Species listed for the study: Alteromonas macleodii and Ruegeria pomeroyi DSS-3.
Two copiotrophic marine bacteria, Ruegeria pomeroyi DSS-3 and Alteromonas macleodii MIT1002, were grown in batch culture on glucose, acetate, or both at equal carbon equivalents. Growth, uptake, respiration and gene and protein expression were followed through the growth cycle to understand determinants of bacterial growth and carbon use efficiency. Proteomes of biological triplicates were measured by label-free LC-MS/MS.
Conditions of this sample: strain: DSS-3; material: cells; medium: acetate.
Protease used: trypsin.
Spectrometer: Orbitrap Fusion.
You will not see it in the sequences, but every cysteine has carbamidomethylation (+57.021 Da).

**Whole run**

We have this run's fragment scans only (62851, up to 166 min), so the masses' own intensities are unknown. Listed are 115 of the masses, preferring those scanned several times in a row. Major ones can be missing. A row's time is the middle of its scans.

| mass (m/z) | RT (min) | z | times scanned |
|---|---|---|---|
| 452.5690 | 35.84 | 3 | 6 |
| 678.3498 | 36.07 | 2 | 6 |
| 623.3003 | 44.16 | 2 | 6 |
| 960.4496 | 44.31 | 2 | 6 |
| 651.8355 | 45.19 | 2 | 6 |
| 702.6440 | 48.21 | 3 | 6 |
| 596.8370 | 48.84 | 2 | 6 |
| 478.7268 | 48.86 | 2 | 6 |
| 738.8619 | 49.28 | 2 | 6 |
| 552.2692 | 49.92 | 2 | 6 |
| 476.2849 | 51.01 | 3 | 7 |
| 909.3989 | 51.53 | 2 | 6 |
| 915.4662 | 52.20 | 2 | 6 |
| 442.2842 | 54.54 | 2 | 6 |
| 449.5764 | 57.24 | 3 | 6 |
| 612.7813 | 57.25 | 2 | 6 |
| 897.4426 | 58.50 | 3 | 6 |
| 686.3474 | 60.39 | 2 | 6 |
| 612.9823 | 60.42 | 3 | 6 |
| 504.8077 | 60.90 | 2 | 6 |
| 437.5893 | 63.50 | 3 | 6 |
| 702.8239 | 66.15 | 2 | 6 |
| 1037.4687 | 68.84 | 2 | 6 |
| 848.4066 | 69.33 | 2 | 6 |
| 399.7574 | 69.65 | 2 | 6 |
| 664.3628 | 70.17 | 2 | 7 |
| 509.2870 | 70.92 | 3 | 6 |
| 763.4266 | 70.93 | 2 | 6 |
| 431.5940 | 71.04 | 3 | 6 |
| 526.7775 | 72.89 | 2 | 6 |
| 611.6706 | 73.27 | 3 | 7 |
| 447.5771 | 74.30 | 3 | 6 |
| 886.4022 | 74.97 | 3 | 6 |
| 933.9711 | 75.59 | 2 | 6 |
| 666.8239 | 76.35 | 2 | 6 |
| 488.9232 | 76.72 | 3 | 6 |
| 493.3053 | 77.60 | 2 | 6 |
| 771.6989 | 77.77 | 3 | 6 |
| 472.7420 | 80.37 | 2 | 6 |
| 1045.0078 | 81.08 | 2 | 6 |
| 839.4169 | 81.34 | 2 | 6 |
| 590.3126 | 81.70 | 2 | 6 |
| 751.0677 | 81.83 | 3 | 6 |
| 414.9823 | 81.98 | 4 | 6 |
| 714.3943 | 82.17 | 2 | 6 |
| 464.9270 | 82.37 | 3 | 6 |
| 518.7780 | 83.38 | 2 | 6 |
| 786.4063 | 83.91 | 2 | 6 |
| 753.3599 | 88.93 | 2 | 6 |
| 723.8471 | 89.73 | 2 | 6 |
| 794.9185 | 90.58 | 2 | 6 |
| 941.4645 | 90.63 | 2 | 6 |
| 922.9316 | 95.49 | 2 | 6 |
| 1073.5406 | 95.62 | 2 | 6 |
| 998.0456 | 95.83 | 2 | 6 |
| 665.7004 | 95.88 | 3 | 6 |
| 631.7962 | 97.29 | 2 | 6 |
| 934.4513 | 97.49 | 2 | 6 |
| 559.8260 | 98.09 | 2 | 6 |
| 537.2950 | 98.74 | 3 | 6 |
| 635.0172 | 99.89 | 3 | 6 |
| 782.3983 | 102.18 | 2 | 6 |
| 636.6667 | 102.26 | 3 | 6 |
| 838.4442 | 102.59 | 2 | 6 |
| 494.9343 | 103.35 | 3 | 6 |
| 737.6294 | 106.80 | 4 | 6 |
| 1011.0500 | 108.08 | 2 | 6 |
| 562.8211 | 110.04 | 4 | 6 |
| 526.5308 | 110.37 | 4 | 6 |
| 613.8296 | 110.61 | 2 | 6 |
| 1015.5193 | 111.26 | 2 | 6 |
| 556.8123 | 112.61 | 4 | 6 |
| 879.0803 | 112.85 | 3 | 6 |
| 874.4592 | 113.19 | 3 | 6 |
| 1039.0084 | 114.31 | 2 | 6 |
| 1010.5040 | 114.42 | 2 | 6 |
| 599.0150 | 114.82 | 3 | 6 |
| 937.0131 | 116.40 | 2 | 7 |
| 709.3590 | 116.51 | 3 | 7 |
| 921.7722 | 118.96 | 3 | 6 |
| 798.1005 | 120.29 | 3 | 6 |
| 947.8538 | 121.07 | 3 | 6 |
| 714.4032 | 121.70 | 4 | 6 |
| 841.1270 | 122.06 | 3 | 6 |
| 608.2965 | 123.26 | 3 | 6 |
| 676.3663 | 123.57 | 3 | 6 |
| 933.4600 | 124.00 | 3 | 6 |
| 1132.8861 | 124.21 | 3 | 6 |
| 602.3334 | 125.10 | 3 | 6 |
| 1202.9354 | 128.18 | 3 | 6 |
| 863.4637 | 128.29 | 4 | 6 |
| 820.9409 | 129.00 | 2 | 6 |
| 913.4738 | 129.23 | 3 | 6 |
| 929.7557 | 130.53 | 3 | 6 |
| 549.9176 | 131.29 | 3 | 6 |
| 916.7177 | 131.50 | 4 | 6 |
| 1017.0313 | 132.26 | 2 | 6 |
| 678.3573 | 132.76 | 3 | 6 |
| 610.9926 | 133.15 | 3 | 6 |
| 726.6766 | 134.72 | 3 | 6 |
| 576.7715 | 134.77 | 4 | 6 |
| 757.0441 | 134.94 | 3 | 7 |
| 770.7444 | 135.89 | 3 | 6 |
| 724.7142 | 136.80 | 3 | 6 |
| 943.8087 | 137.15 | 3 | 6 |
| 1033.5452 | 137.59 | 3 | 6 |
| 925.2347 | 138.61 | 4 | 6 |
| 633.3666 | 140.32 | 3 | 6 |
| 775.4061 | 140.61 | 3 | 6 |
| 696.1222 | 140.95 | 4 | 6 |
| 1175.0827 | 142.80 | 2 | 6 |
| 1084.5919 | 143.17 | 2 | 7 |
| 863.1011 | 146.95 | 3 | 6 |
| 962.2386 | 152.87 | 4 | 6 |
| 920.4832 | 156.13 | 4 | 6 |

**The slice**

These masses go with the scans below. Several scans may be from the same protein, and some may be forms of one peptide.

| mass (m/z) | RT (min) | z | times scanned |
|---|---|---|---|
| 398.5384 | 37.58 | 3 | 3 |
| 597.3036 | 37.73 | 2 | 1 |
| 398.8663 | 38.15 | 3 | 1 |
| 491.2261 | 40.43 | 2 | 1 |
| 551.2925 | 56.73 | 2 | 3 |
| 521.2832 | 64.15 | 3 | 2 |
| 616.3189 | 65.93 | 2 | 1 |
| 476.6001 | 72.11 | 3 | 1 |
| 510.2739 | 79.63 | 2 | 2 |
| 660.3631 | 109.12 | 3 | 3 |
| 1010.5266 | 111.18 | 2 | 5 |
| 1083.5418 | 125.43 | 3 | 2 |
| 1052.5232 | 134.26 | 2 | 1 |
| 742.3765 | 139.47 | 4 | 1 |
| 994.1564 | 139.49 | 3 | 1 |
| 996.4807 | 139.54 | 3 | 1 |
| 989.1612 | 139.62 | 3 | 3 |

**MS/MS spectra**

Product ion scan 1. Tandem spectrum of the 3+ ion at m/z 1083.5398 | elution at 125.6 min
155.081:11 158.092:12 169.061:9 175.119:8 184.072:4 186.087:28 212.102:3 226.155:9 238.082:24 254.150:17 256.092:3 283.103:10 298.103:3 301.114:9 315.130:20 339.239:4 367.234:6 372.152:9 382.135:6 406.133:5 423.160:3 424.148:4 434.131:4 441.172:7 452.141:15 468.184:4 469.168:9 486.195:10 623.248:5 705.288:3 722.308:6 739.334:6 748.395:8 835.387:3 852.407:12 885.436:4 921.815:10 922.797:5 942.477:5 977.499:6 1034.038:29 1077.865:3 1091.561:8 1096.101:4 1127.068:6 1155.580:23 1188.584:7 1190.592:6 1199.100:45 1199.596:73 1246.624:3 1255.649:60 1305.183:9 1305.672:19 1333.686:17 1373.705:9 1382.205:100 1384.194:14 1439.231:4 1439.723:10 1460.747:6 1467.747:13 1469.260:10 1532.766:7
Best hit: NAEGNPGVLSGADLALYQVIEREPVCASYR (prob. 0.99)
Explained peaks:
155.081 11 int. PG
158.092 12 a2
169.061 9 b2-NH3
175.119 8 y1
184.072 4 ?
186.087 28 b2
212.102 3 int. NP
226.155 9 ?
238.082 24 ?
254.150 17 int. PGV
256.092 3 ?
283.103 10 int. EGN-H2O
298.103 3 b3-NH3
301.114 9 int. EGN
315.130 20 b3
339.239 4 ?
367.234 6 int. PGVL
372.152 9 b4
382.135 6 ?
406.133 5 ?
423.160 3 ?
424.148 4 ?
434.131 4 ?
441.172 7 ?
452.141 15 ?
468.184 4 b5-H2O
469.168 9 b5-NH3
486.195 10 b5
623.248 5 b7-NH3
705.288 3 ?
722.308 6 b8-NH3
739.334 6 b8
748.395 8 ?
835.387 3 b9-NH3
852.407 12 ?
885.436 4 y14++
921.815 10 ?
922.797 5 ?
942.477 5 ?
977.499 6 y16++
1034.038 29 y17++
1077.865 3 precursor-NH3+++
1091.561 8 y18++
1096.101 4 ?
1127.068 6 y19++
1155.580 23 y20++
1188.584 7 ?
1190.592 6 b23-NH3++
1199.100 45 b23++
1199.596 73 b23++ M+1
1246.624 3 y22-H2O++
1255.649 60 y22++
1305.183 9 y23++
1305.672 19 ?
1333.686 17 y24++
1373.705 9 y25-NH3++
1382.205 100 y25++
1384.194 14 ?
1439.231 4 y26++
1439.723 10 y26++ M+1
1460.747 6 y12-H2O
1467.747 13 y27++
1469.260 10 ?
1532.766 7 ?

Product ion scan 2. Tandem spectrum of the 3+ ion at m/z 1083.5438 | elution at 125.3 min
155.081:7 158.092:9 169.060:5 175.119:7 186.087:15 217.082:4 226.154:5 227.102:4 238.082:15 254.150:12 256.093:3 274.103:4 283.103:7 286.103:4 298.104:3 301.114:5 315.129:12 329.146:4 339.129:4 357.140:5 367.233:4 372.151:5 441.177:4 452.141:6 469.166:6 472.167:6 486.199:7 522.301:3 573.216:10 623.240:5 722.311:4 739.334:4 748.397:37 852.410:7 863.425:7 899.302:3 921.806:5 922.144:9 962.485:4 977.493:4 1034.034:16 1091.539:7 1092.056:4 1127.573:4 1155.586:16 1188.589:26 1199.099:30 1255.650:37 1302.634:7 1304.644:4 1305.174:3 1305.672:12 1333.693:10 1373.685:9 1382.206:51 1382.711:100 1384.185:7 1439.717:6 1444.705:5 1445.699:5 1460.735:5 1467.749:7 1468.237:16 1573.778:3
Same precursor as scan 1 and at about the same time. The peaks in common include scan 1's y17++, y18++, y20++, y22++, y23++, y24++, y25++ and y27++.
Best hit: NAEGNPGVLSGADLALYQVIEREPVCASYR (prob. 0.90)
Explained peaks:
155.081 7 int. PG
158.092 9 a2
169.060 5 b2-NH3
175.119 7 y1
186.087 15 b2
217.082 4 ?
226.154 5 ?
227.102 4 int. EP
238.082 15 ?
254.150 12 int. PGV
256.093 3 ?
274.103 4 ?
283.103 7 int. EGN-H2O
286.103 4 ?
298.104 3 b3-NH3
301.114 5 int. EGN
315.129 12 b3
329.146 4 ?
339.129 4 ?
357.140 5 ?
367.233 4 int. PGVL
372.151 5 b4
441.177 4 ?
452.141 6 ?
469.166 6 b5-NH3
472.167 6 ?
486.199 7 b5
522.301 3 ?
573.216 10 ?
623.240 5 b7-NH3
722.311 4 b8-NH3
739.334 4 b8
748.397 37 ?
852.410 7 b9
863.425 7 ?
899.302 3 ?
921.806 5 ?
922.144 9 ?
962.485 4 ?
977.493 4 y16++
1034.034 16 y17++
1091.539 7 y18++
1092.056 4 ?
1127.573 4 ?
1155.586 16 y20++
1188.589 26 ?
1199.099 30 b23++
1255.650 37 y22++
1302.634 7 ?
1304.644 4 ?
1305.174 3 y23++
1305.672 12 ?
1333.693 10 y24++
1373.685 9 y25-NH3++
1382.206 51 y25++
1382.711 100 y25++ M+1
1384.185 7 ?
1439.717 6 ?
1444.705 5 ?
1445.699 5 ?
1460.735 5 y12-H2O
1467.749 7 y27++
1468.237 16 ?
1573.778 3 ?

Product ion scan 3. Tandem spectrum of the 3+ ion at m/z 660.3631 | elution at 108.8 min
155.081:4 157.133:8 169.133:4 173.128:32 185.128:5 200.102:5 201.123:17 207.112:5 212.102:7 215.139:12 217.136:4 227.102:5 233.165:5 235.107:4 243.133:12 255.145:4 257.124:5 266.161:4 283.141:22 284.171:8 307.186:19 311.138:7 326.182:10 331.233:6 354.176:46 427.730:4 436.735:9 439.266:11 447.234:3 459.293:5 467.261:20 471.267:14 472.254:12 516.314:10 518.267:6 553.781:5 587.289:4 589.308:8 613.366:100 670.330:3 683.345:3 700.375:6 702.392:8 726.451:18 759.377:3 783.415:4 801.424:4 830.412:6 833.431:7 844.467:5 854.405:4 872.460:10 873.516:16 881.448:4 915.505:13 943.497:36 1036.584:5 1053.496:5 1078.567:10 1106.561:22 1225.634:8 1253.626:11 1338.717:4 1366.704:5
Best hit: LGRFPETAAYFLPGGAAIK (prob. 0.99)
Explained peaks:
155.081 4 int. PG
157.133 8 int. AI-CO
169.133 4 ?
173.128 32 ?
185.128 5 int. AI
200.102 5 int. GAA
201.123 17 ?
207.112 5 int. AY-CO
212.102 7 int. PGG
215.139 12 ?
217.136 4 ?
227.102 5 int. PE
233.165 5 ?
235.107 4 int. AY
243.133 12 ?
255.145 4 ?
257.124 5 int. GGAA
266.161 4 ?
283.141 22 int. PGGA
284.171 8 ?
307.186 19 y7++
311.138 7 int. YF
326.182 10 ?
331.233 6 y3
354.176 46 int. PGGAA
427.730 4 b8-H2O++
436.735 9 b8++
439.266 11 ?
447.234 3 ?
459.293 5 y5
467.261 20 int. PGGAAI
471.267 14 ?
472.254 12 b9++
516.314 10 y6
518.267 6 ?
553.781 5 b10++
587.289 4 ?
589.308 8 ?
613.366 100 y7
670.330 3 ?
683.345 3 b6-NH3
700.375 6 b6
702.392 8 ?
726.451 18 y8
759.377 3 ?
783.415 4 b7-H2O
801.424 4 b7
830.412 6 ?
833.431 7 ?
844.467 5 a8
854.405 4 ?
872.460 10 b8
873.516 16 y9
881.448 4 ?
915.505 13 a9
943.497 36 b9
1036.584 5 y10
1053.496 5 ?
1078.567 10 a10
1106.561 22 b10
1225.634 8 a11
1253.626 11 b11
1338.717 4 a12
1366.704 5 b12
Likely co-fragmented peptide: SLLELAQARPEDLGDAQMLAAYHK, 4+, precursor 660.84. Ions: 201.123 b2, 284.171 y2, 447.234 y3, 518.267 y4, 589.308 y5, 702.392 y6, 833.431 y7

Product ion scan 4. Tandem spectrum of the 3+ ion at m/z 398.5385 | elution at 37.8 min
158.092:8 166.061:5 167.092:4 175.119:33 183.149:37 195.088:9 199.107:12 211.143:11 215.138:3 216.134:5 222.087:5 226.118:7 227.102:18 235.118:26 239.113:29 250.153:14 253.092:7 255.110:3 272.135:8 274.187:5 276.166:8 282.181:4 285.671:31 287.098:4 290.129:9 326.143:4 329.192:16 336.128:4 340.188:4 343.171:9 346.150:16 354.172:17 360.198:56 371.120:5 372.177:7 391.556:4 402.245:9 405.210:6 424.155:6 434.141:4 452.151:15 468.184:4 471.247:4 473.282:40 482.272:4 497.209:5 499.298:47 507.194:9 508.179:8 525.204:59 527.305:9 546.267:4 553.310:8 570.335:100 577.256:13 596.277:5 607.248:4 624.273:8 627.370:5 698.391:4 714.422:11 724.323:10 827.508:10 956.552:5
Best hit: THDNGVPIANR (prob. 0.99)
Explained peaks:
158.092 8 y1-NH3
166.061 5 ?
167.092 4 ?
175.119 33 y1
183.149 37 int. PI-CO
195.088 9 ?
199.107 12 ?
211.143 11 int. PI
215.138 3 ?
216.134 5 ?
222.087 5 ?
226.118 7 ?
227.102 18 ?
235.118 26 ?
239.113 29 b2
250.153 14 ?
253.092 7 int. HD
255.110 3 ?
272.135 8 y2-NH3
274.187 5 ?
276.166 8 ?
282.181 4 int. PIA
285.671 31 y5++
287.098 4 int. DNG
290.129 9 ?
326.143 4 a3
329.192 16 ?
336.128 4 b3-H2O
340.188 4 ?
343.171 9 y3-NH3
346.150 16 ?
354.172 17 ?
360.198 56 y3
371.120 5 ?
372.177 7 ?
391.556 4 ?
402.245 9 ?
405.210 6 ?
424.155 6 int. HDNG
434.141 4 ?
452.151 15 ?
468.184 4 b4
471.247 4 ?
473.282 40 y4
482.272 4 ?
497.209 5 a5
499.298 47 ?
507.194 9 b5-H2O
508.179 8 b5-NH3
525.204 59 b5
527.305 9 ?
546.267 4 ?
553.310 8 y5-NH3
570.335 100 y5
577.256 13 ?
596.277 5 a6
607.248 4 b6-NH3
624.273 8 b6
627.370 5 ?
698.391 4 ?
714.422 11 ?
724.323 10 ?
827.508 10 ?
956.552 5 ?
Likely co-fragmented peptide: HPELSKPQVR, 3+, precursor 397.56. Ions: 235.118 b2, 274.187 y2, 402.245 y3, 499.298 y4, 714.422 y6, 827.508 y7, 956.552 y8

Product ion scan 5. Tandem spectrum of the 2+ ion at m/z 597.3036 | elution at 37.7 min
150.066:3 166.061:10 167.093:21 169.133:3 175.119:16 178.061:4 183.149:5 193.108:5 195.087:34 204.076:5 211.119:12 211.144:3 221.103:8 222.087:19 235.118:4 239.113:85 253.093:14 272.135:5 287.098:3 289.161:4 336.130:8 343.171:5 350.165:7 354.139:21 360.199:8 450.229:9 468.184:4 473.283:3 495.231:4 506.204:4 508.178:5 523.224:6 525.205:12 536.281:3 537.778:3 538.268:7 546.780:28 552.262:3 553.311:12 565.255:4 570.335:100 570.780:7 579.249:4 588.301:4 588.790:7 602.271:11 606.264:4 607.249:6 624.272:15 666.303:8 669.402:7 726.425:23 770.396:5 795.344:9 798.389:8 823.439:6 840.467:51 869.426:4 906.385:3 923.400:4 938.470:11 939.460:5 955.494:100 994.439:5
The same neutral mass as scan 4, at another charge and at about the same time. Shared peaks include that scan's b2, b4, b5, b6, y1, y3, y4 and y5.
Best hit: THDNGVPIANR (prob. 0.99)
Explained peaks:
150.066 3 ?
166.061 10 ?
167.093 21 ?
169.133 3 ?
175.119 16 y1
178.061 4 ?
183.149 5 int. PI-CO
193.108 5 ?
195.087 34 ?
204.076 5 ?
211.119 12 a2
211.144 3 int. PI
221.103 8 b2-H2O
222.087 19 ?
235.118 4 ?
239.113 85 b2
253.093 14 int. HD
272.135 5 y2-NH3
287.098 3 int. DNG
289.161 4 y2
336.130 8 b3-H2O
343.171 5 y3-NH3
350.165 7 ?
354.139 21 b3
360.199 8 y3
450.229 9 ?
468.184 4 b4
473.283 3 y4
495.231 4 ?
506.204 4 ?
508.178 5 b5-NH3
523.224 6 ?
525.205 12 b5
536.281 3 ?
537.778 3 y10-H2O++
538.268 7 y10-NH3++
546.780 28 y10++
552.262 3 ?
553.311 12 y5-NH3
565.255 4 ?
570.335 100 y5
570.780 7 ?
579.249 4 ?
588.301 4 precursor-H2O++
588.790 7 precursor-NH3++
602.271 11 ?
606.264 4 b6-H2O
607.249 6 b6-NH3
624.272 15 b6
666.303 8 ?
669.402 7 y6
726.425 23 y7
770.396 5 ?
795.344 9 ?
798.389 8 ?
823.439 6 y8-NH3
840.467 51 y8
869.426 4 ?
906.385 3 ?
923.400 4 ?
938.470 11 y9-NH3
939.460 5 ?
955.494 100 y9
994.439 5 ?
Likely co-fragmented peptide: MRGQEPVAQETDSTSR, 3+, precursor 597.95. Ions: 450.229 y4, 565.255 y5, 602.271 b5, 666.303 y6, 795.344 y7, 798.389 b7, 869.426 b8, 923.400 y8, 994.439 y9

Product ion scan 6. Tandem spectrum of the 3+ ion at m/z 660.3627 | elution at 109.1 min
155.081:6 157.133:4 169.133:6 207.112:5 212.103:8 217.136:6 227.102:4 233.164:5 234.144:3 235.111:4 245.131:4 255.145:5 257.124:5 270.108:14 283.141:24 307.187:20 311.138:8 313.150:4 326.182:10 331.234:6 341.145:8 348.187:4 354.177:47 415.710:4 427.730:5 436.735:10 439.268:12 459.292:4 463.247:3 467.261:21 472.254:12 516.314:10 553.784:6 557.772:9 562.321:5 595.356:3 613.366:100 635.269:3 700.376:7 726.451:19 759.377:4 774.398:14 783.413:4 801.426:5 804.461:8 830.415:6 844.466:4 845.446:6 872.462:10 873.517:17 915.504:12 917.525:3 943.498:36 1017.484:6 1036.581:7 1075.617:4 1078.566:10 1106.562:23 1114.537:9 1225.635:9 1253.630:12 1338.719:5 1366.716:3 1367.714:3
The same precursor as scan 3 and at about the same time. Recurring here: that scan's y3, y5, y6, y7, y7++, y8, y9 and y10.
Best hit: LGRFPETAAYFLPGGAAIK (prob. 0.99)
Explained peaks:
155.081 6 int. PG
157.133 4 ?
169.133 6 ?
207.112 5 ?
212.103 8 int. PGG
217.136 6 ?
227.102 4 int. PE
233.164 5 ?
234.144 3 ?
235.111 4 ?
245.131 4 ?
255.145 5 ?
257.124 5 int. GGAA
270.108 14 ?
283.141 24 int. PGGA
307.187 20 y7++
311.138 8 int. YF
313.150 4 ?
326.182 10 ?
331.234 6 y3
341.145 8 ?
348.187 4 ?
354.177 47 int. PGGAA
415.710 4 ?
427.730 5 b8-H2O++
436.735 10 b8++
439.268 12 ?
459.292 4 y5
463.247 3 b9-H2O++
467.261 21 int. PGGAAI
472.254 12 b9++
516.314 10 y6
553.784 6 b10++
557.772 9 ?
562.321 5 ?
595.356 3 ?
613.366 100 y7
635.269 3 ?
700.376 7 b6
726.451 19 y8
759.377 4 ?
774.398 14 ?
783.413 4 b7-H2O
801.426 5 b7
804.461 8 ?
830.415 6 ?
844.466 4 a8
845.446 6 ?
872.462 10 b8
873.517 17 y9
915.504 12 a9
917.525 3 ?
943.498 36 b9
1017.484 6 ?
1036.581 7 y10
1075.617 4 ?
1078.566 10 a10
1106.562 23 b10
1114.537 9 ?
1225.635 9 a11
1253.630 12 b11
1338.719 5 a12
1366.716 3 b12
1367.714 3 b12 M+1

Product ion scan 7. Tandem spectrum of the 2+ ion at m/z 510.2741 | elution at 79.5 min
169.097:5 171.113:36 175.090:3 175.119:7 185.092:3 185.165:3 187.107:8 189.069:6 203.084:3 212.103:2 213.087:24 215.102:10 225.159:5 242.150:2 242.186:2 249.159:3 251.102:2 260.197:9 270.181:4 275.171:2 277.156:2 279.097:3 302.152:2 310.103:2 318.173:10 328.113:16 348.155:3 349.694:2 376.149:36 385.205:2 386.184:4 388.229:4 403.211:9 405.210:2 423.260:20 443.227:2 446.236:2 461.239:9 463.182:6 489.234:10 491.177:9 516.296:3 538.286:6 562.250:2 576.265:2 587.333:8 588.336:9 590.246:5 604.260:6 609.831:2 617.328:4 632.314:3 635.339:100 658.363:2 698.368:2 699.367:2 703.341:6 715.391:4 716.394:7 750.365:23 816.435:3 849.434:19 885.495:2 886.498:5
Best hit: GLVDPDYLK (prob. 0.99)
Explained peaks:
169.097 5 ?
171.113 36 b2
175.090 3 ?
175.119 7 ?
185.092 3 int. DP-CO
185.165 3 ?
187.107 8 int. VD-CO
189.069 6 ?
203.084 3 ?
212.103 2 ?
213.087 24 int. DP
215.102 10 int. VD
225.159 5 ?
242.150 2 ?
242.186 2 a3
249.159 3 int. YL-CO
251.102 2 int. DY-CO
260.197 9 y2
270.181 4 b3
275.171 2 ?
277.156 2 int. YL
279.097 3 int. DY
302.152 2 ?
310.103 2 ?
318.173 10 y5++
328.113 16 int. DPD
348.155 3 ?
349.694 2 ?
376.149 36 int. PDY
385.205 2 b4
386.184 4 ?
388.229 4 ?
403.211 9 ?
405.210 2 ?
423.260 20 y3
443.227 2 ?
446.236 2 ?
461.239 9 ?
463.182 6 ?
489.234 10 int. PDYL
491.177 9 int. DPDY
516.296 3 ?
538.286 6 y4
562.250 2 ?
576.265 2 ?
587.333 8 ?
588.336 9 ?
590.246 5 ?
604.260 6 ?
609.831 2 ?
617.328 4 y5-H2O
632.314 3 ?
635.339 100 y5
658.363 2 ?
698.368 2 ?
699.367 2 ?
703.341 6 ?
715.391 4 ?
716.394 7 ?
750.365 23 y6
816.435 3 ?
849.434 19 y7
885.495 2 ?
886.498 5 ?
Likely co-fragmented peptide: MGLQAIPMR, 2+, precursor 508.77. Ions: 175.119 y1, 189.069 b2, 302.152 b3, 403.211 y3, 516.296 y4, 587.333 y5, 715.391 y6, 885.495 y8

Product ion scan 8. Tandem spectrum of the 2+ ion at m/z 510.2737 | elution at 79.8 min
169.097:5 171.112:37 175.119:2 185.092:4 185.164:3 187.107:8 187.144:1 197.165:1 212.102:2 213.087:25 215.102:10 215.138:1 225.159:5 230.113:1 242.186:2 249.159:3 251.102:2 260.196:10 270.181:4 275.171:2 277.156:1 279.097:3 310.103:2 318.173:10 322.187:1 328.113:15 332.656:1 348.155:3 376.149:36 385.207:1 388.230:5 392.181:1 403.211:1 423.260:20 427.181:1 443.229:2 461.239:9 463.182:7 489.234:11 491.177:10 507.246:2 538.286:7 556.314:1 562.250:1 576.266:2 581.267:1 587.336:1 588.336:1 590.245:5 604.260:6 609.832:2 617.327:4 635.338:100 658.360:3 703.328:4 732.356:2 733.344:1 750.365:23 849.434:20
Same precursor as scan 7 and at about the same time. Recurring here: that scan's b4, y2, y3, y4, y5, y5++, y6 and y7.
Best hit: GLVDPDYLK (prob. 0.99)
Explained peaks:
169.097 5 ?
171.112 37 b2
175.119 2 ?
185.092 4 int. DP-CO
185.164 3 ?
187.107 8 int. VD-CO
187.144 1 ?
197.165 1 ?
212.102 2 ?
213.087 25 int. DP
215.102 10 int. VD
215.138 1 ?
225.159 5 ?
230.113 1 ?
242.186 2 a3
249.159 3 int. YL-CO
251.102 2 int. DY-CO
260.196 10 y2
270.181 4 b3
275.171 2 ?
277.156 1 int. YL
279.097 3 int. DY
310.103 2 ?
318.173 10 y5++
322.187 1 ?
328.113 15 int. DPD
332.656 1 ?
348.155 3 ?
376.149 36 int. PDY
385.207 1 b4
388.230 5 ?
392.181 1 int. DYL
403.211 1 ?
423.260 20 y3
427.181 1 int. VDPD
443.229 2 ?
461.239 9 ?
463.182 7 ?
489.234 11 int. PDYL
491.177 10 int. DPDY
507.246 2 ?
538.286 7 y4
556.314 1 ?
562.250 1 ?
576.266 2 ?
581.267 1 ?
587.336 1 ?
588.336 1 ?
590.245 5 ?
604.260 6 ?
609.832 2 ?
617.327 4 y5-H2O
635.338 100 y5
658.360 3 ?
703.328 4 ?
732.356 2 y6-H2O
733.344 1 y6-NH3
750.365 23 y6
849.434 20 y7

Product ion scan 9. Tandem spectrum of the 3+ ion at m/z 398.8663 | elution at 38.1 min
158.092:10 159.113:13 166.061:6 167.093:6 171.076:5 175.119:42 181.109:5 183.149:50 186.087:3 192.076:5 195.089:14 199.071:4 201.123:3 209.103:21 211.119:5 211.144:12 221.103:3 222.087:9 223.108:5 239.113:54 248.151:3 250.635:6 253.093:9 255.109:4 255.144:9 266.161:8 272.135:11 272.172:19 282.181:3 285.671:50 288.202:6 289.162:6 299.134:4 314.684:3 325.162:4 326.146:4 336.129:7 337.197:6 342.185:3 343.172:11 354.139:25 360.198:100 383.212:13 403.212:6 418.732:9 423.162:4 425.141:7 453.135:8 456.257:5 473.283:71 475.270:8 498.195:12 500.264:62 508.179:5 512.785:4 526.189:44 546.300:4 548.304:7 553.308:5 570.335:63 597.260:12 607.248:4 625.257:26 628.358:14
Against scan 4, this peptide measures about 0.98 Da heavier. Recurring here: scan 4's b2, y1, y3, y4, y5 and y5++. Moved by the same mass: that scan's b5 to 526.189, b6 to 625.257.
Best hit: THDN[Deamidated]GVPIANR (prob. 0.95)
Explained peaks:
158.092 10 y1-NH3
159.113 13 ?
166.061 6 ?
167.093 6 ?
171.076 5 ?
175.119 42 y1
181.109 5 ?
183.149 50 int. PI-CO
186.087 3 int. AN
192.076 5 ?
195.089 14 ?
199.071 4 ?
201.123 3 ?
209.103 21 ?
211.119 5 a2
211.144 12 int. PI
221.103 3 b2-H2O
222.087 9 ?
223.108 5 ?
239.113 54 b2
248.151 3 ?
250.635 6 ?
253.093 9 int. HD
255.109 4 ?
255.144 9 ?
266.161 8 ?
272.135 11 y2-NH3
272.172 19 ?
282.181 3 int. PIA
285.671 50 y5++
288.202 6 ?
289.162 6 y2
299.134 4 ?
314.684 3 ?
325.162 4 ?
326.146 4 a3
336.129 7 b3-H2O
337.197 6 ?
342.185 3 y3-H2O
343.172 11 y3-NH3
354.139 25 b3
360.198 100 y3
383.212 13 ?
403.212 6 ?
418.732 9 ?
423.162 4 ?
425.141 7 int. HDN[Deamidated]G
453.135 8 ?
456.257 5 y4-NH3
473.283 71 y4
475.270 8 ?
498.195 12 a5
500.264 62 ?
508.179 5 b5-H2O
512.785 4 ?
526.189 44 b5
546.300 4 ?
548.304 7 ?
553.308 5 y5-NH3
570.335 63 y5
597.260 12 a6
607.248 4 b6-H2O
625.257 26 b6
628.358 14 ?

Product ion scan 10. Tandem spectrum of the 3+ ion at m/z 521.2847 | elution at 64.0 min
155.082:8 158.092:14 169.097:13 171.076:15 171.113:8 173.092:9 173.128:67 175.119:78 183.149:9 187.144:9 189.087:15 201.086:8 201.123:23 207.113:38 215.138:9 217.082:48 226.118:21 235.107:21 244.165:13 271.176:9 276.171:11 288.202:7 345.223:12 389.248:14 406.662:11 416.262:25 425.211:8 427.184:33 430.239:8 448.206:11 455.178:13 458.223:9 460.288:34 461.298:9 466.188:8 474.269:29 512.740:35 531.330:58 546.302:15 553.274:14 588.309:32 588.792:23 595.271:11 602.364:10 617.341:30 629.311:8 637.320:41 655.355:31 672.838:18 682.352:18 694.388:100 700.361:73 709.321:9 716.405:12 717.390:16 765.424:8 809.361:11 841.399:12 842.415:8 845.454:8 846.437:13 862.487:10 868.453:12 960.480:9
Best hit: AGDTLKNPAYAATLR (prob. 0.99)
Explained peaks:
155.082 8 ?
158.092 14 y1-NH3
169.097 13 ?
171.076 15 ?
171.113 8 ?
173.092 9 ?
173.128 67 ?
175.119 78 y1
183.149 9 ?
187.144 9 ?
189.087 15 ?
201.086 8 ?
201.123 23 ?
207.113 38 ?
215.138 9 ?
217.082 48 ?
226.118 21 ?
235.107 21 ?
244.165 13 ?
271.176 9 y2-NH3
276.171 11 ?
288.202 7 y2
345.223 12 ?
389.248 14 y3
406.662 11 ?
416.262 25 ?
425.211 8 ?
427.184 33 ?
430.239 8 ?
448.206 11 ?
455.178 13 ?
458.223 9 b5
460.288 34 y4
461.298 9 ?
466.188 8 ?
474.269 29 ?
512.740 35 ?
531.330 58 y5
546.302 15 ?
553.274 14 ?
588.309 32 ?
588.792 23 ?
595.271 11 ?
602.364 10 ?
617.341 30 ?
629.311 8 b13-NH3++
637.320 41 ?
655.355 31 ?
672.838 18 ?
682.352 18 b7-H2O
694.388 100 y6
700.361 73 b7
709.321 9 ?
716.405 12 ?
717.390 16 y13++
765.424 8 y7
809.361 11 ?
841.399 12 ?
842.415 8 ?
845.454 8 y8-NH3
846.437 13 ?
862.487 10 ?
868.453 12 b9
960.480 9 ?

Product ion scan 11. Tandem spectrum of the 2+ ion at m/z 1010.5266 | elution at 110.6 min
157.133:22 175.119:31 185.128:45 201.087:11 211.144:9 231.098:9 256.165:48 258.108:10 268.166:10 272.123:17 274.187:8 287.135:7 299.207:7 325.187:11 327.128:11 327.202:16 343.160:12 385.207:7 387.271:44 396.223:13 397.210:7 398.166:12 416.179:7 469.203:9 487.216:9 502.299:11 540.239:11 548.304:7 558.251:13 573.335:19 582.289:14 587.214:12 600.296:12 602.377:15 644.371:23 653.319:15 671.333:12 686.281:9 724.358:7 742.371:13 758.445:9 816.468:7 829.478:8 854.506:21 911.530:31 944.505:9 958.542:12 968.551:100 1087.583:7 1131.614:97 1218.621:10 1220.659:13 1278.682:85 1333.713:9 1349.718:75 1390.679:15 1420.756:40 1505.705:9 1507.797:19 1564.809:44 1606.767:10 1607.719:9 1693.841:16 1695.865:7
Best hit: ALAAEGSAAFYGGPIAADIVR (prob. 0.99)
Explained peaks:
157.133 22 a2
175.119 31 y1
185.128 45 b2
201.087 11 int. AE
211.144 9 int. PI
231.098 9 ?
256.165 48 b3
258.108 10 int. AEG
268.166 10 int. GPI
272.123 17 int. AAE
274.187 8 y2
287.135 7 int. GSAA
299.207 7 a4
325.187 11 int. GGPI
327.128 11 ?
327.202 16 b4
343.160 12 ?
385.207 7 int. LAAE
387.271 44 y3
396.223 13 ?
397.210 7 ?
398.166 12 ?
416.179 7 ?
469.203 9 ?
487.216 9 ?
502.299 11 y4
540.239 11 ?
548.304 7 ?
558.251 13 ?
573.335 19 y5
582.289 14 b7-H2O
587.214 12 ?
600.296 12 b7
602.377 15 ?
644.371 23 y6
653.319 15 b8-H2O
671.333 12 b8
686.281 9 ?
724.358 7 b9-H2O
742.371 13 b9
758.445 9 ?
816.468 7 ?
829.478 8 ?
854.506 21 y8
911.530 31 y9
944.505 9 ?
958.542 12 ?
968.551 100 y10
1087.583 7 ?
1131.614 97 y11
1218.621 10 ?
1220.659 13 ?
1278.682 85 y12
1333.713 9 ?
1349.718 75 y13
1390.679 15 ?
1420.756 40 y14
1505.705 9 ?
1507.797 19 y15
1564.809 44 y16
1606.767 10 ?
1607.719 9 ?
1693.841 16 y17
1695.865 7 ?

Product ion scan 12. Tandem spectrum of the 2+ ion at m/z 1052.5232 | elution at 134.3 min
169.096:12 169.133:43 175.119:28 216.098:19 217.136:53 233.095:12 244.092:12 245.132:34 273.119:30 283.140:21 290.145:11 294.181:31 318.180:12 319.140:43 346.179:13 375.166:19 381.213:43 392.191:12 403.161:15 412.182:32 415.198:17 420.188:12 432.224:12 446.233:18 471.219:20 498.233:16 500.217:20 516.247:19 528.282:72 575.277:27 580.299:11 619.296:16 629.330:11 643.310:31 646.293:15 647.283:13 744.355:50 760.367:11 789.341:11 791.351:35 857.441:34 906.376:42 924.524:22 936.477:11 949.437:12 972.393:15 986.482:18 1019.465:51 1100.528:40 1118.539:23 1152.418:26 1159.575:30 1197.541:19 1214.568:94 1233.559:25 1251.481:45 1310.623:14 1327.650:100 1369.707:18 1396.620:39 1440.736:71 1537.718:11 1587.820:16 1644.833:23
Best hit: LMTNGFLLNNELTDFSFK (prob. 0.99)
Explained peaks:
169.096 12 ?
169.133 43 ?
175.119 28 ?
216.098 19 int. TN
217.136 53 a2
233.095 12 int. MT
244.092 12 int. NE
245.132 34 b2
273.119 30 int. TNG
283.140 21 ?
290.145 11 ?
294.181 31 y2
318.180 12 a3
319.140 43 int. NGF
346.179 13 b3
375.166 19 ?
381.213 43 y3
392.191 12 ?
403.161 15 ?
412.182 32 ?
415.198 17 ?
420.188 12 int. TNGF
432.224 12 int. NGFL
446.233 18 ?
471.219 20 int. LNNE
498.233 16 ?
500.217 20 b5-NH3
516.247 19 ?
528.282 72 y4
575.277 27 ?
580.299 11 ?
619.296 16 ?
629.330 11 ?
643.310 31 y5
646.293 15 ?
647.283 13 b6-NH3
744.355 50 y6
760.367 11 b7-NH3
789.341 11 ?
791.351 35 ?
857.441 34 y7
906.376 42 ?
924.524 22 ?
936.477 11 ?
949.437 12 ?
972.393 15 ?
986.482 18 y8
1019.465 51 ?
1100.528 40 y9
1118.539 23 ?
1152.418 26 ?
1159.575 30 ?
1197.541 19 y10-NH3
1214.568 94 y10
1233.559 25 ?
1251.481 45 ?
1310.623 14 y11-NH3
1327.650 100 y11
1369.707 18 ?
1396.620 39 ?
1440.736 71 y12
1537.718 11 ?
1587.820 16 ?
1644.833 23 y14

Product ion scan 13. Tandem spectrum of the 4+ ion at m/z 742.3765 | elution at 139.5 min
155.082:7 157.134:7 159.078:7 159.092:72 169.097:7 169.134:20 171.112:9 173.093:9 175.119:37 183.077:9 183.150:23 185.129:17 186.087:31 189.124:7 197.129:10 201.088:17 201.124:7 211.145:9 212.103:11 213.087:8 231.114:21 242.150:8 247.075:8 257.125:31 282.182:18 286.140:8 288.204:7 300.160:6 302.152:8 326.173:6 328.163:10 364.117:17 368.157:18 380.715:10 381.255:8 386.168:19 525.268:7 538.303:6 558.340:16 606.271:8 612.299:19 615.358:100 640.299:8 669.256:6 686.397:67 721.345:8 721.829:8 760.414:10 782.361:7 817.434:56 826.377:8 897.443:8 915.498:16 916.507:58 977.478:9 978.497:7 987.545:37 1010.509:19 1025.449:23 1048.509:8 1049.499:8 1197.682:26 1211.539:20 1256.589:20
Best hit: EAGQPVEAENWMVAAANPLAVMAGGNVLR isolated at M+1 (prob. 0.95)
Explained peaks:
155.082 7 ?
157.134 7 int. LA-CO
159.078 7 ?
159.092 72 Imm-W
169.097 7 ?
169.134 20 int. PV-CO
171.112 9 int. VA
173.093 9 a2
175.119 37 y1
183.077 9 b2-H2O
183.150 23 int. PL-CO
185.129 17 int. LA
186.087 31 int. GQ
189.124 7 ?
197.129 10 int. PV
201.088 17 b2
201.124 7 ?
211.145 9 int. PL
212.103 11 int. NP
213.087 8 ?
231.114 21 ?
242.150 8 int. VAA
247.075 8 ?
257.125 31 int. AGQ
282.182 18 int. PLA
286.140 8 ?
288.204 7 y2
300.160 6 ?
302.152 8 int. MVA
326.173 6 int. PVE
328.163 10 int. AAAN
364.117 17 ?
368.157 18 b4-H2O
380.715 10 ?
381.255 8 ?
386.168 19 b4
525.268 7 ?
538.303 6 ?
558.340 16 y5
606.271 8 ?
612.299 19 ?
615.358 100 y6
640.299 8 int. PVEAEN
669.256 6 ?
686.397 67 y7
721.345 8 ?
721.829 8 ?
760.414 10 ?
782.361 7 ?
817.434 56 y8
826.377 8 ?
897.443 8 ?
915.498 16 ?
916.507 58 y9
977.478 9 ?
978.497 7 ?
987.545 37 y10
1010.509 19 ?
1025.449 23 b10
1048.509 8 ?
1049.499 8 ?
1197.682 26 y12
1211.539 20 b11
1256.589 20 ?

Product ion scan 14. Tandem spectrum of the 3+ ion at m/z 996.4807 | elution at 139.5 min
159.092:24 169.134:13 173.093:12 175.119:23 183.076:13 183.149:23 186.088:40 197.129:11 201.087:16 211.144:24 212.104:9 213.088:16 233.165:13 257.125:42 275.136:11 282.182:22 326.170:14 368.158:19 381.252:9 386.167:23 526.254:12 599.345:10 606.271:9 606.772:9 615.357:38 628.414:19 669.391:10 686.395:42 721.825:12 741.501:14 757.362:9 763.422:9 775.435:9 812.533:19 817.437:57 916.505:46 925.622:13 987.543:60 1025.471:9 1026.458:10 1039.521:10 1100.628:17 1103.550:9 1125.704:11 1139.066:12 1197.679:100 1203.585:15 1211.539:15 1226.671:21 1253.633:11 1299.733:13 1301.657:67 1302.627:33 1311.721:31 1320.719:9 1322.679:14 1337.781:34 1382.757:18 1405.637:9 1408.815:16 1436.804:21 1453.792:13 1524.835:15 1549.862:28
Best hit: unassigned

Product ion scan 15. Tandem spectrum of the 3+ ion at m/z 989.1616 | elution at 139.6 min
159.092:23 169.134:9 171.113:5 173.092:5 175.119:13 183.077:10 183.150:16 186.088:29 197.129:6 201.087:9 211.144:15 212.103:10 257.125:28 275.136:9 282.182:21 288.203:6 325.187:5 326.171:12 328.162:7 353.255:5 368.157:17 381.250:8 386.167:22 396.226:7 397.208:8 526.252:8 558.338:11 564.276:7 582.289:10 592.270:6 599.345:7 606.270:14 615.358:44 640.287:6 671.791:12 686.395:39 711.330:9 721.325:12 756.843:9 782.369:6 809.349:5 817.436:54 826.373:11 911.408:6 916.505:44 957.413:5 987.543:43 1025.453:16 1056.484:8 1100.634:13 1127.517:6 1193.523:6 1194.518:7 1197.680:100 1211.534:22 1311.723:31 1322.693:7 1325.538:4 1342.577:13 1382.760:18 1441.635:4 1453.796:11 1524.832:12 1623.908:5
Best hit: EAGQPVEAENWMVAAANPLAVMAGGNVLR (prob. 0.99)
Explained peaks:
159.092 23 Imm-W
169.134 9 int. PV-CO
171.113 5 int. VA
173.092 5 a2
175.119 13 y1
183.077 10 b2-H2O
183.150 16 int. PL-CO
186.088 29 int. GQ
197.129 6 int. PV
201.087 9 b2
211.144 15 int. PL
212.103 10 int. NP
257.125 28 int. AGQ
275.136 9 ?
282.182 21 int. PLA
288.203 6 y2
325.187 5 int. QPV
326.171 12 int. PVE
328.162 7 int. AAAN
353.255 5 ?
368.157 17 b4-H2O
381.250 8 int. PLAV
386.167 22 b4
396.226 7 int. ANPL
397.208 8 int. PVEA
526.252 8 int. PVEAE
558.338 11 y5
564.276 7 b6-H2O
582.289 10 b6
592.270 6 ?
599.345 7 y12++
606.270 14 ?
615.358 44 y6
640.287 6 ?
671.791 12 ?
686.395 39 y7
711.330 9 b7
721.325 12 ?
756.843 9 ?
782.369 6 b8
809.349 5 ?
817.436 54 y8
826.373 11 ?
911.408 6 b9
916.505 44 y9
957.413 5 ?
987.543 43 y10
1025.453 16 b10
1056.484 8 ?
1100.634 13 y11
1127.517 6 ?
1193.523 6 b11-H2O
1194.518 7 b11-NH3
1197.680 100 y12
1211.534 22 b11
1311.723 31 y13
1322.693 7 ?
1325.538 4 b12-NH3
1342.577 13 b12
1382.760 18 y14
1441.635 4 b13
1453.796 11 y15
1524.832 12 y16
1623.908 5 y17

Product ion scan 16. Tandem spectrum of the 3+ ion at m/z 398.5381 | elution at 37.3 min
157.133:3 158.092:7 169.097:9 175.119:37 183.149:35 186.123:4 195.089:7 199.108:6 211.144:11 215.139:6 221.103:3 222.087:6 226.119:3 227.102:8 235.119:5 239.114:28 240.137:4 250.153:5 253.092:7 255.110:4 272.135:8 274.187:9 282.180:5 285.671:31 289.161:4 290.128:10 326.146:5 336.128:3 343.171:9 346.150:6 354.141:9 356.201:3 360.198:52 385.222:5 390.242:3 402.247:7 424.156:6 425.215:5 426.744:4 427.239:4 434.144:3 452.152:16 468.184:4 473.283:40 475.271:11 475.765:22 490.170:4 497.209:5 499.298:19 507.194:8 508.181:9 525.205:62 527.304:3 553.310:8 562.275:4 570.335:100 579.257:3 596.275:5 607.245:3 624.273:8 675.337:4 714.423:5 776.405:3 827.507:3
The same neutral mass as scan 5, at another charge and at about the same time. Shared peaks include scan 5's b4, b5, b6, y1, y2, y3, y4 and y5.
Best hit: THDNGVPIANR (prob. 0.99)
Explained peaks:
157.133 3 ?
158.092 7 y1-NH3
169.097 9 ?
175.119 37 y1
183.149 35 int. PI-CO
186.123 4 ?
195.089 7 ?
199.108 6 ?
211.144 11 int. PI
215.139 6 ?
221.103 3 b2-H2O
222.087 6 ?
226.119 3 ?
227.102 8 ?
235.119 5 ?
239.114 28 b2
240.137 4 ?
250.153 5 ?
253.092 7 int. HD
255.110 4 ?
272.135 8 y2-NH3
274.187 9 ?
282.180 5 int. PIA
285.671 31 y5++
289.161 4 y2
290.128 10 ?
326.146 5 a3
336.128 3 b3-H2O
343.171 9 y3-NH3
346.150 6 ?
354.141 9 b3
356.201 3 ?
360.198 52 y3
385.222 5 ?
390.242 3 ?
402.247 7 ?
424.156 6 int. HDNG
425.215 5 ?
426.744 4 ?
427.239 4 ?
434.144 3 ?
452.152 16 ?
468.184 4 b4
473.283 40 y4
475.271 11 ?
475.765 22 ?
490.170 4 ?
497.209 5 a5
499.298 19 ?
507.194 8 b5-H2O
508.181 9 b5-NH3
525.205 62 b5
527.304 3 ?
553.310 8 y5-NH3
562.275 4 ?
570.335 100 y5
579.257 3 ?
596.275 5 a6
607.245 3 b6-NH3
624.273 8 b6
675.337 4 ?
714.423 5 ?
776.405 3 ?
827.507 3 ?
Likely co-fragmented peptide: HPELSKPQVR, 3+, precursor 397.56. Ions: 235.119 b2, 274.187 y2, 402.247 y3, 499.298 y4, 714.423 y6, 827.507 y7

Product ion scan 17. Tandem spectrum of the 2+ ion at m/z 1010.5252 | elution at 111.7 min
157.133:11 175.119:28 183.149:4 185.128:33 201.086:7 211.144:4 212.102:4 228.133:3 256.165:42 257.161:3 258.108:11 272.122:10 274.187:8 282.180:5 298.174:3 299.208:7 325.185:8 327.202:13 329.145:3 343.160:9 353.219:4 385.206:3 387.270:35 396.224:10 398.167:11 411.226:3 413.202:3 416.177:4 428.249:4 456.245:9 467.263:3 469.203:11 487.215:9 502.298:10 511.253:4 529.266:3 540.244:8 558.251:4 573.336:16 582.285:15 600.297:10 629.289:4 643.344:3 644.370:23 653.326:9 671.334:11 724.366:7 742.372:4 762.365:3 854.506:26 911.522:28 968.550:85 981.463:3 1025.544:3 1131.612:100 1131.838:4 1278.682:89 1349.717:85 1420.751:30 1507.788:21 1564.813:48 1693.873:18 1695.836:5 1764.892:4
Same precursor as scan 11. Shared peaks include scan 11's y9, y10, y11, y12, y13, y14, y15 and y16.
Best hit: ALAAEGSAAFYGGPIAADIVR (prob. 0.99)
Explained peaks:
157.133 11 a2
175.119 28 y1
183.149 4 int. PI-CO
185.128 33 b2
201.086 7 int. AE
211.144 4 int. PI
212.102 4 int. GGP
228.133 3 ?
256.165 42 b3
257.161 3 y2-NH3
258.108 11 int. AEG
272.122 10 int. AAE
274.187 8 y2
282.180 5 int. PIA
298.174 3 ?
299.208 7 a4
325.185 8 int. GGPI
327.202 13 b4
329.145 3 int. AAEG
343.160 9 ?
353.219 4 int. PIAA
385.206 3 int. LAAE
387.270 35 y3
396.224 10 ?
398.167 11 ?
411.226 3 ?
413.202 3 ?
416.177 4 ?
428.249 4 a5
456.245 9 b5
467.263 3 ?
469.203 11 ?
487.215 9 ?
502.298 10 y4
511.253 4 ?
529.266 3 ?
540.244 8 ?
558.251 4 ?
573.336 16 y5
582.285 15 b7-H2O
600.297 10 b7
629.289 4 ?
643.344 3 a8
644.370 23 y6
653.326 9 b8-H2O
671.334 11 b8
724.366 7 b9-H2O
742.372 4 b9
762.365 3 ?
854.506 26 y8
911.522 28 y9
968.550 85 y10
981.463 3 ?
1025.544 3 ?
1131.612 100 y11
1131.838 4 ?
1278.682 89 y12
1349.717 85 y13
1420.751 30 y14
1507.788 21 y15
1564.813 48 y16
1693.873 18 ?
1695.836 5 ?
1764.892 4 y18

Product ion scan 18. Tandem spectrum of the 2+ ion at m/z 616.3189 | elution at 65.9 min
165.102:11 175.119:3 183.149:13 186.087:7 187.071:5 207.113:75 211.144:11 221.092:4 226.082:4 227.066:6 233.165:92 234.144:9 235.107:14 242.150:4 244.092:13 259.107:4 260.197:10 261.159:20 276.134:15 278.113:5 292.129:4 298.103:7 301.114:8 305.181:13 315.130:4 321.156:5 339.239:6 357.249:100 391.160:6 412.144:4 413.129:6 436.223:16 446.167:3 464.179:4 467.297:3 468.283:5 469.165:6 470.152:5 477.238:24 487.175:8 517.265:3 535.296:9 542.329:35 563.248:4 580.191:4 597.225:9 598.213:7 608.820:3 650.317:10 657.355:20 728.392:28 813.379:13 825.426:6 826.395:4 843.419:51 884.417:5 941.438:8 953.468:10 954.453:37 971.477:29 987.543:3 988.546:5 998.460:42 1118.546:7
Best hit: LFQDADGQPLK (prob. 0.99)
Explained peaks:
165.102 11 ?
175.119 3 ?
183.149 13 int. PL-CO
186.087 7 int. GQ
187.071 5 int. DA
207.113 75 ?
211.144 11 int. PL
221.092 4 ?
226.082 4 ?
227.066 6 ?
233.165 92 a2
234.144 9 ?
235.107 14 ?
242.150 4 ?
244.092 13 int. QD
259.107 4 ?
260.197 10 y2
261.159 20 b2
276.134 15 int. FQ
278.113 5 ?
292.129 4 ?
298.103 7 ?
301.114 8 int. DGQ
305.181 13 ?
315.130 4 int. QDA
321.156 5 ?
339.239 6 y3-H2O
357.249 100 y3
391.160 6 int. FQD
412.144 4 ?
413.129 6 ?
436.223 16 ?
446.167 3 ?
464.179 4 ?
467.297 3 y4-H2O
468.283 5 y4-NH3
469.165 6 ?
470.152 5 ?
477.238 24 y9-H2O++
487.175 8 ?
517.265 3 ?
535.296 9 ?
542.329 35 y5
563.248 4 ?
580.191 4 ?
597.225 9 ?
598.213 7 ?
608.820 3 ?
650.317 10 ?
657.355 20 y6
728.392 28 y7
813.379 13 ?
825.426 6 ?
826.395 4 y8-NH3
843.419 51 y8
884.417 5 ?
941.438 8 ?
953.468 10 y9-H2O
954.453 37 y9-NH3
971.477 29 y9
987.543 3 ?
988.546 5 ?
998.460 42 ?
1118.546 7 y10
Likely co-fragmented peptide: AYGGAYDVMASK, 2+, precursor 616.78. Ions: 234.144 y2, 235.107 b2, 292.129 b3, 305.181 y3, 436.223 y4, 650.317 y6, 813.379 y7, 884.417 y8, 941.438 y9, 998.460 y10

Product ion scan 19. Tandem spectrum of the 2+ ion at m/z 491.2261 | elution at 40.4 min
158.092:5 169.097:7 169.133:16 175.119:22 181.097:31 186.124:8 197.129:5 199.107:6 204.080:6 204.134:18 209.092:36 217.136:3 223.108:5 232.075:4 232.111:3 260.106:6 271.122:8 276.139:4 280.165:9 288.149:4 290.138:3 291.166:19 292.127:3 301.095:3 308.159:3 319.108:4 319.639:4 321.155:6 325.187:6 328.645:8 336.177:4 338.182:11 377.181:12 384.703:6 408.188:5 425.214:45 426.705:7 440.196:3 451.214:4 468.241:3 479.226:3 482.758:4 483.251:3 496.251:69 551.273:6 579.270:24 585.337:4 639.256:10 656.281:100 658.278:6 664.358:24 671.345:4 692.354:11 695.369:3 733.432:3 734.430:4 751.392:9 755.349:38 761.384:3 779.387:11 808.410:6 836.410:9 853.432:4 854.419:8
Best hit: EPVCASYR (prob. 0.99)
Explained peaks:
158.092 5 y1-NH3
169.097 7 ?
169.133 16 int. PV-CO
175.119 22 y1
181.097 31 ?
186.124 8 ?
197.129 5 int. PV
199.107 6 a2
204.080 6 int. CA-CO
204.134 18 ?
209.092 36 b2-H2O
217.136 3 ?
223.108 5 ?
232.075 4 int. CA
232.111 3 int. VC-CO
260.106 6 int. VC
271.122 8 ?
276.139 4 ?
280.165 9 ?
288.149 4 ?
290.138 3 ?
291.166 19 ?
292.127 3 ?
301.095 3 int. CAS-H2O
308.159 3 b3-H2O
319.108 4 int. CAS
319.639 4 y5-H2O++
321.155 6 y2-NH3
325.187 6 ?
328.645 8 y5++
336.177 4 ?
338.182 11 y2
377.181 12 ?
384.703 6 ?
408.188 5 y3-NH3
425.214 45 y3
426.705 7 y7++
440.196 3 ?
451.214 4 ?
468.241 3 ?
479.226 3 y4-NH3
482.758 4 ?
483.251 3 ?
496.251 69 y4
551.273 6 ?
579.270 24 ?
585.337 4 ?
639.256 10 y5-NH3
656.281 100 y5
658.278 6 ?
664.358 24 ?
671.345 4 ?
692.354 11 ?
695.369 3 ?
733.432 3 ?
734.430 4 ?
751.392 9 ?
755.349 38 y6
761.384 3 ?
779.387 11 ?
808.410 6 ?
836.410 9 ?
853.432 4 ?
854.419 8 ?
Likely co-fragmented peptide: MRYQISGK, 2+, precursor 491.76. Ions: 204.134 y2, 288.149 b2, 291.166 y3, 451.214 b3, 579.270 b4, 692.354 b5, 695.369 y6, 779.387 b6, 836.410 b7

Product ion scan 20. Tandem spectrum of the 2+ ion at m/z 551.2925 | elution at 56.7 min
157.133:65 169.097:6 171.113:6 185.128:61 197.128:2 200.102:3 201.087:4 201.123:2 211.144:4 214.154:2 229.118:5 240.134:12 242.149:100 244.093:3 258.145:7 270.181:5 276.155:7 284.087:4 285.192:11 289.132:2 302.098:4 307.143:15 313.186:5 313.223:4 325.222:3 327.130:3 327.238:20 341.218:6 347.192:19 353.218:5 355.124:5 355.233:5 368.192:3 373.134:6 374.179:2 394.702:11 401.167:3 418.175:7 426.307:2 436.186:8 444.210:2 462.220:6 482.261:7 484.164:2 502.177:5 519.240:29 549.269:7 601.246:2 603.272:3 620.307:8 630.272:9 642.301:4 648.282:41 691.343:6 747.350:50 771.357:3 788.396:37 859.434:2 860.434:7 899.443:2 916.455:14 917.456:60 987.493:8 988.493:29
Best hit: LAGLVEGDAEK (prob. 0.99)
Explained peaks:
157.133 65 a2
169.097 6 ?
171.113 6 int. GL
185.128 61 b2
197.128 2 ?
200.102 3 ?
201.087 4 int. AE
201.123 2 int. VE-CO
211.144 4 ?
214.154 2 a3
229.118 5 int. VE
240.134 12 ?
242.149 100 b3
244.093 3 int. GDA
258.145 7 y2-H2O
270.181 5 int. GLV
276.155 7 y2
284.087 4 int. EGD-H2O
285.192 11 ?
289.132 2 ?
302.098 4 int. EGD
307.143 15 ?
313.186 5 ?
313.223 4 ?
325.222 3 ?
327.130 3 ?
327.238 20 a4
341.218 6 int. AGLV
347.192 19 y3
353.218 5 ?
355.124 5 ?
355.233 5 b4
368.192 3 ?
373.134 6 int. EGDA
374.179 2 y7++
394.702 11 ?
401.167 3 int. VEGD
418.175 7 ?
426.307 2 ?
436.186 8 ?
444.210 2 y4-H2O
462.220 6 y4
482.261 7 ?
484.164 2 ?
502.177 5 ?
519.240 29 y5
549.269 7 ?
601.246 2 ?
603.272 3 ?
620.307 8 ?
630.272 9 y6-H2O
642.301 4 ?
648.282 41 y6
691.343 6 ?
747.350 50 y7
771.357 3 ?
788.396 37 ?
859.434 2 ?
860.434 7 y8
899.443 2 y9-H2O
916.455 14 ?
917.456 60 y9
987.493 8 ?
988.493 29 y10

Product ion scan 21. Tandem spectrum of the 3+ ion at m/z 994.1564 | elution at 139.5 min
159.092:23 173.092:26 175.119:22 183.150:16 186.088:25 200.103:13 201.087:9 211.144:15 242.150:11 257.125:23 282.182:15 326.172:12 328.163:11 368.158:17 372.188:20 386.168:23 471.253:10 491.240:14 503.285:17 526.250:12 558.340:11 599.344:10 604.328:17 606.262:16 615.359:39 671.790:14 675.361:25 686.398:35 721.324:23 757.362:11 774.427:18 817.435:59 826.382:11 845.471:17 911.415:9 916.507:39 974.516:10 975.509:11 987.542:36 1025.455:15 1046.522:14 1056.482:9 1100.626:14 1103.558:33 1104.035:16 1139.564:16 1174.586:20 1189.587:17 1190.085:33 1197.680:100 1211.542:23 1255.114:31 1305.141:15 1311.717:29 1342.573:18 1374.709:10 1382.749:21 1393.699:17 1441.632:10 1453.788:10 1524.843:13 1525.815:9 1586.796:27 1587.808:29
Best hit: EAGQPVEAQNWMVSAANPLAVMAGGNVLR (prob. 0.90)
Explained peaks:
159.092 23 Imm-W
173.092 26 a2
175.119 22 y1
183.150 16 int. PL-CO
186.088 25 int. GQ
200.103 13 int. AQ
201.087 9 b2
211.144 15 int. PL
242.150 11 ?
257.125 23 int. AGQ
282.182 15 int. PLA
326.172 12 int. PVE
328.163 11 int. GGNV
368.158 17 b4-H2O
372.188 20 ?
386.168 23 b4
471.253 10 ?
491.240 14 ?
503.285 17 ?
526.250 12 ?
558.340 11 y5
599.344 10 y12++
604.328 17 ?
606.262 16 ?
615.359 39 y6
671.790 14 ?
675.361 25 ?
686.398 35 y7
721.324 23 ?
757.362 11 ?
774.427 18 ?
817.435 59 y8
826.382 11 ?
845.471 17 ?
911.415 9 ?
916.507 39 y9
974.516 10 ?
975.509 11 ?
987.542 36 y10
1025.455 15 ?
1046.522 14 ?
1056.482 9 ?
1100.626 14 y11
1103.558 33 ?
1104.035 16 ?
1139.564 16 ?
1174.586 20 ?
1189.587 17 ?
1190.085 33 ?
1197.680 100 y12
1211.542 23 ?
1255.114 31 ?
1305.141 15 ?
1311.717 29 y13
1342.573 18 ?
1374.709 10 ?
1382.749 21 y14
1393.699 17 ?
1441.632 10 ?
1453.788 10 y15
1524.843 13 ?
1525.815 9 ?
1586.796 27 ?
1587.808 29 ?

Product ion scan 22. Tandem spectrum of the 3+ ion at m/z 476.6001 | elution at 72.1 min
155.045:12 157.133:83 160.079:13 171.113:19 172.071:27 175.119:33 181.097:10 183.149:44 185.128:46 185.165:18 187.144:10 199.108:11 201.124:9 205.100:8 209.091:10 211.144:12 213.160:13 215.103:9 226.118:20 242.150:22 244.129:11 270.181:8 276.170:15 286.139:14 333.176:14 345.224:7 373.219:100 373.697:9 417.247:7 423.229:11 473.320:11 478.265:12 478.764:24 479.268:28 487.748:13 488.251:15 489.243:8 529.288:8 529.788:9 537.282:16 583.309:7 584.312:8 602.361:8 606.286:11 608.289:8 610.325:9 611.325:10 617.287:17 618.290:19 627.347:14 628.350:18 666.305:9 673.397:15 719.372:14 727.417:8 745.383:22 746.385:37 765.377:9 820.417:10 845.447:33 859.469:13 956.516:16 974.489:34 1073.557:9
Against scan 20, the neutral mass is about 326.21 Da heavier. Recurring here: scan 20's b2 and b3. Moved by the same mass: scan 20's y2 to 602.361 (y5 here), y3 to 673.397 (y6 here), y5 to 845.447 (y8 here), y6 to 974.489 (y9 here), y7 to 1073.557 (y10 here).
Best hit: LAGLVEGDAEKLGR (prob. 0.99)
Explained peaks:
155.045 12 ?
157.133 83 a2
160.079 13 ?
171.113 19 ?
172.071 27 ?
175.119 33 y1
181.097 10 ?
183.149 44 ?
185.128 46 b2
185.165 18 ?
187.144 10 ?
199.108 11 ?
201.124 9 ?
205.100 8 ?
209.091 10 ?
211.144 12 ?
213.160 13 ?
215.103 9 ?
226.118 20 ?
242.150 22 b3
244.129 11 ?
270.181 8 int. GLV
276.170 15 ?
286.139 14 int. VEG
333.176 14 ?
345.224 7 y3
373.219 100 ?
373.697 9 ?
417.247 7 ?
423.229 11 y8++
473.320 11 y4
478.265 12 ?
478.764 24 ?
479.268 28 ?
487.748 13 y9++
488.251 15 y9++ M+1
489.243 8 ?
529.288 8 ?
529.788 9 ?
537.282 16 y10++
583.309 7 ?
584.312 8 ?
602.361 8 y5
606.286 11 ?
608.289 8 ?
610.325 9 ?
611.325 10 ?
617.287 17 ?
618.290 19 ?
627.347 14 ?
628.350 18 ?
666.305 9 ?
673.397 15 y6
719.372 14 ?
727.417 8 ?
745.383 22 ?
746.385 37 ?
765.377 9 ?
820.417 10 ?
845.447 33 y8
859.469 13 ?
956.516 16 ?
974.489 34 y9
1073.557 9 y10

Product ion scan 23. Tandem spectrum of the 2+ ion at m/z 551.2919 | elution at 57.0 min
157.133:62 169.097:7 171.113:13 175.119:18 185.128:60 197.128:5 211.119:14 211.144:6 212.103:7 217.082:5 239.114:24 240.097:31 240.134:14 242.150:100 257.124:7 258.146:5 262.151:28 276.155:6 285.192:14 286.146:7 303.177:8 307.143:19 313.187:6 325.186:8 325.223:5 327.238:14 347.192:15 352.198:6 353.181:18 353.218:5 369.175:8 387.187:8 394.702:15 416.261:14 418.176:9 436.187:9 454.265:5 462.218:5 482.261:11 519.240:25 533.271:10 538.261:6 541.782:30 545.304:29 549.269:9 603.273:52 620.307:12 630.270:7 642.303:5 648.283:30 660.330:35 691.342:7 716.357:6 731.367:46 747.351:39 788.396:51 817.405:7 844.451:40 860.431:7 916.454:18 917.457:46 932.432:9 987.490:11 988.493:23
Same precursor as scan 20 and at about the same time. Shared peaks include scan 20's y3, y4, y5, y6, y7, y8, y9 and y10.
Best hit: LAGLVEGDAEK (prob. 0.99)
Explained peaks:
157.133 62 a2
169.097 7 ?
171.113 13 ?
175.119 18 ?
185.128 60 b2
197.128 5 ?
211.119 14 ?
211.144 6 ?
212.103 7 ?
217.082 5 ?
239.114 24 ?
240.097 31 ?
240.134 14 ?
242.150 100 b3
257.124 7 ?
258.146 5 y2-H2O
262.151 28 ?
276.155 6 y2
285.192 14 ?
286.146 7 ?
303.177 8 ?
307.143 19 ?
313.187 6 ?
325.186 8 ?
325.223 5 ?
327.238 14 ?
347.192 15 y3
352.198 6 ?
353.181 18 ?
353.218 5 ?
369.175 8 ?
387.187 8 ?
394.702 15 ?
416.261 14 ?
418.176 9 ?
436.187 9 ?
454.265 5 ?
462.218 5 y4
482.261 11 ?
519.240 25 y5
533.271 10 ?
538.261 6 ?
541.782 30 ?
545.304 29 ?
549.269 9 ?
603.273 52 ?
620.307 12 ?
630.270 7 y6-H2O
642.303 5 ?
648.283 30 y6
660.330 35 ?
691.342 7 ?
716.357 6 ?
731.367 46 ?
747.351 39 y7
788.396 51 ?
817.405 7 ?
844.451 40 ?
860.431 7 y8
916.454 18 ?
917.457 46 y9
932.432 9 ?
987.490 11 ?
988.493 23 y10
Likely co-fragmented peptide: QQLADELQR, 2+, precursor 550.79. Ions: 175.119 y1, 257.124 b2, 303.177 y2, 416.261 y3, 545.304 y4, 660.330 y5, 731.367 y6, 844.451 y7

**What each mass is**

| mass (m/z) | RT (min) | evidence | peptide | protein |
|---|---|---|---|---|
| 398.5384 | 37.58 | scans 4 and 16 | THDNGVPIANR | ggt |
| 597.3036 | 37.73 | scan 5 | THDNGVPIANR | ggt |
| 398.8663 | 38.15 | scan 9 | THDN[Deamidated]GVPIANR | ggt |
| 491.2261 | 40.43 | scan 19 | EPVCASYR | ggt |
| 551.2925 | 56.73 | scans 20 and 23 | LAGLVEGDAEK | ggt |
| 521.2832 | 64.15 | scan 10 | AGDTLKNPAYAATLR | ggt |
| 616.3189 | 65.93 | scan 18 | LFQDADGQPLK | ggt |
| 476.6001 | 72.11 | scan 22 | LAGLVEGDAEKLGR | ggt |
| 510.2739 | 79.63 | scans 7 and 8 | GLVDPDYLK | ggt |
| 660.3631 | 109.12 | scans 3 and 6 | LGRFPETAAYFLPGGAAIK | ggt |
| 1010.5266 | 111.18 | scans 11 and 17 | ALAAEGSAAFYGGPIAADIVR | ggt |
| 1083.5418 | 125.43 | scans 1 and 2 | NAEGNPGVLSGADLALYQVIEREPVCASYR | ggt |
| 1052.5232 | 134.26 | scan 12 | LMTNGFLLNNELTDFSFK | ggt |
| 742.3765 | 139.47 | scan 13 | EAGQPVEAENWMVAAANPLAVMAGGNVLR isolated at M+1 | ggt |
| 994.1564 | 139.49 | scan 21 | EAGQPVEAQNWMVSAANPLAVMAGGNVLR | a variant or close relative of ggt |
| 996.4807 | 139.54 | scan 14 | unknown | - |
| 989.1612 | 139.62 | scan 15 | EAGQPVEAENWMVAAANPLAVMAGGNVLR | ggt |

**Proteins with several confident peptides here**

- Scans 1, 2, 3, 4, 5, 6, 7, 8, 9, 10, 11, 12, 13, 15, 16, 17, 18, 19, 20, 21, 22 and 23: 13 peptides of Glutathione hydrolase proenzyme (ggt, Q5LVR7) or of its close relatives.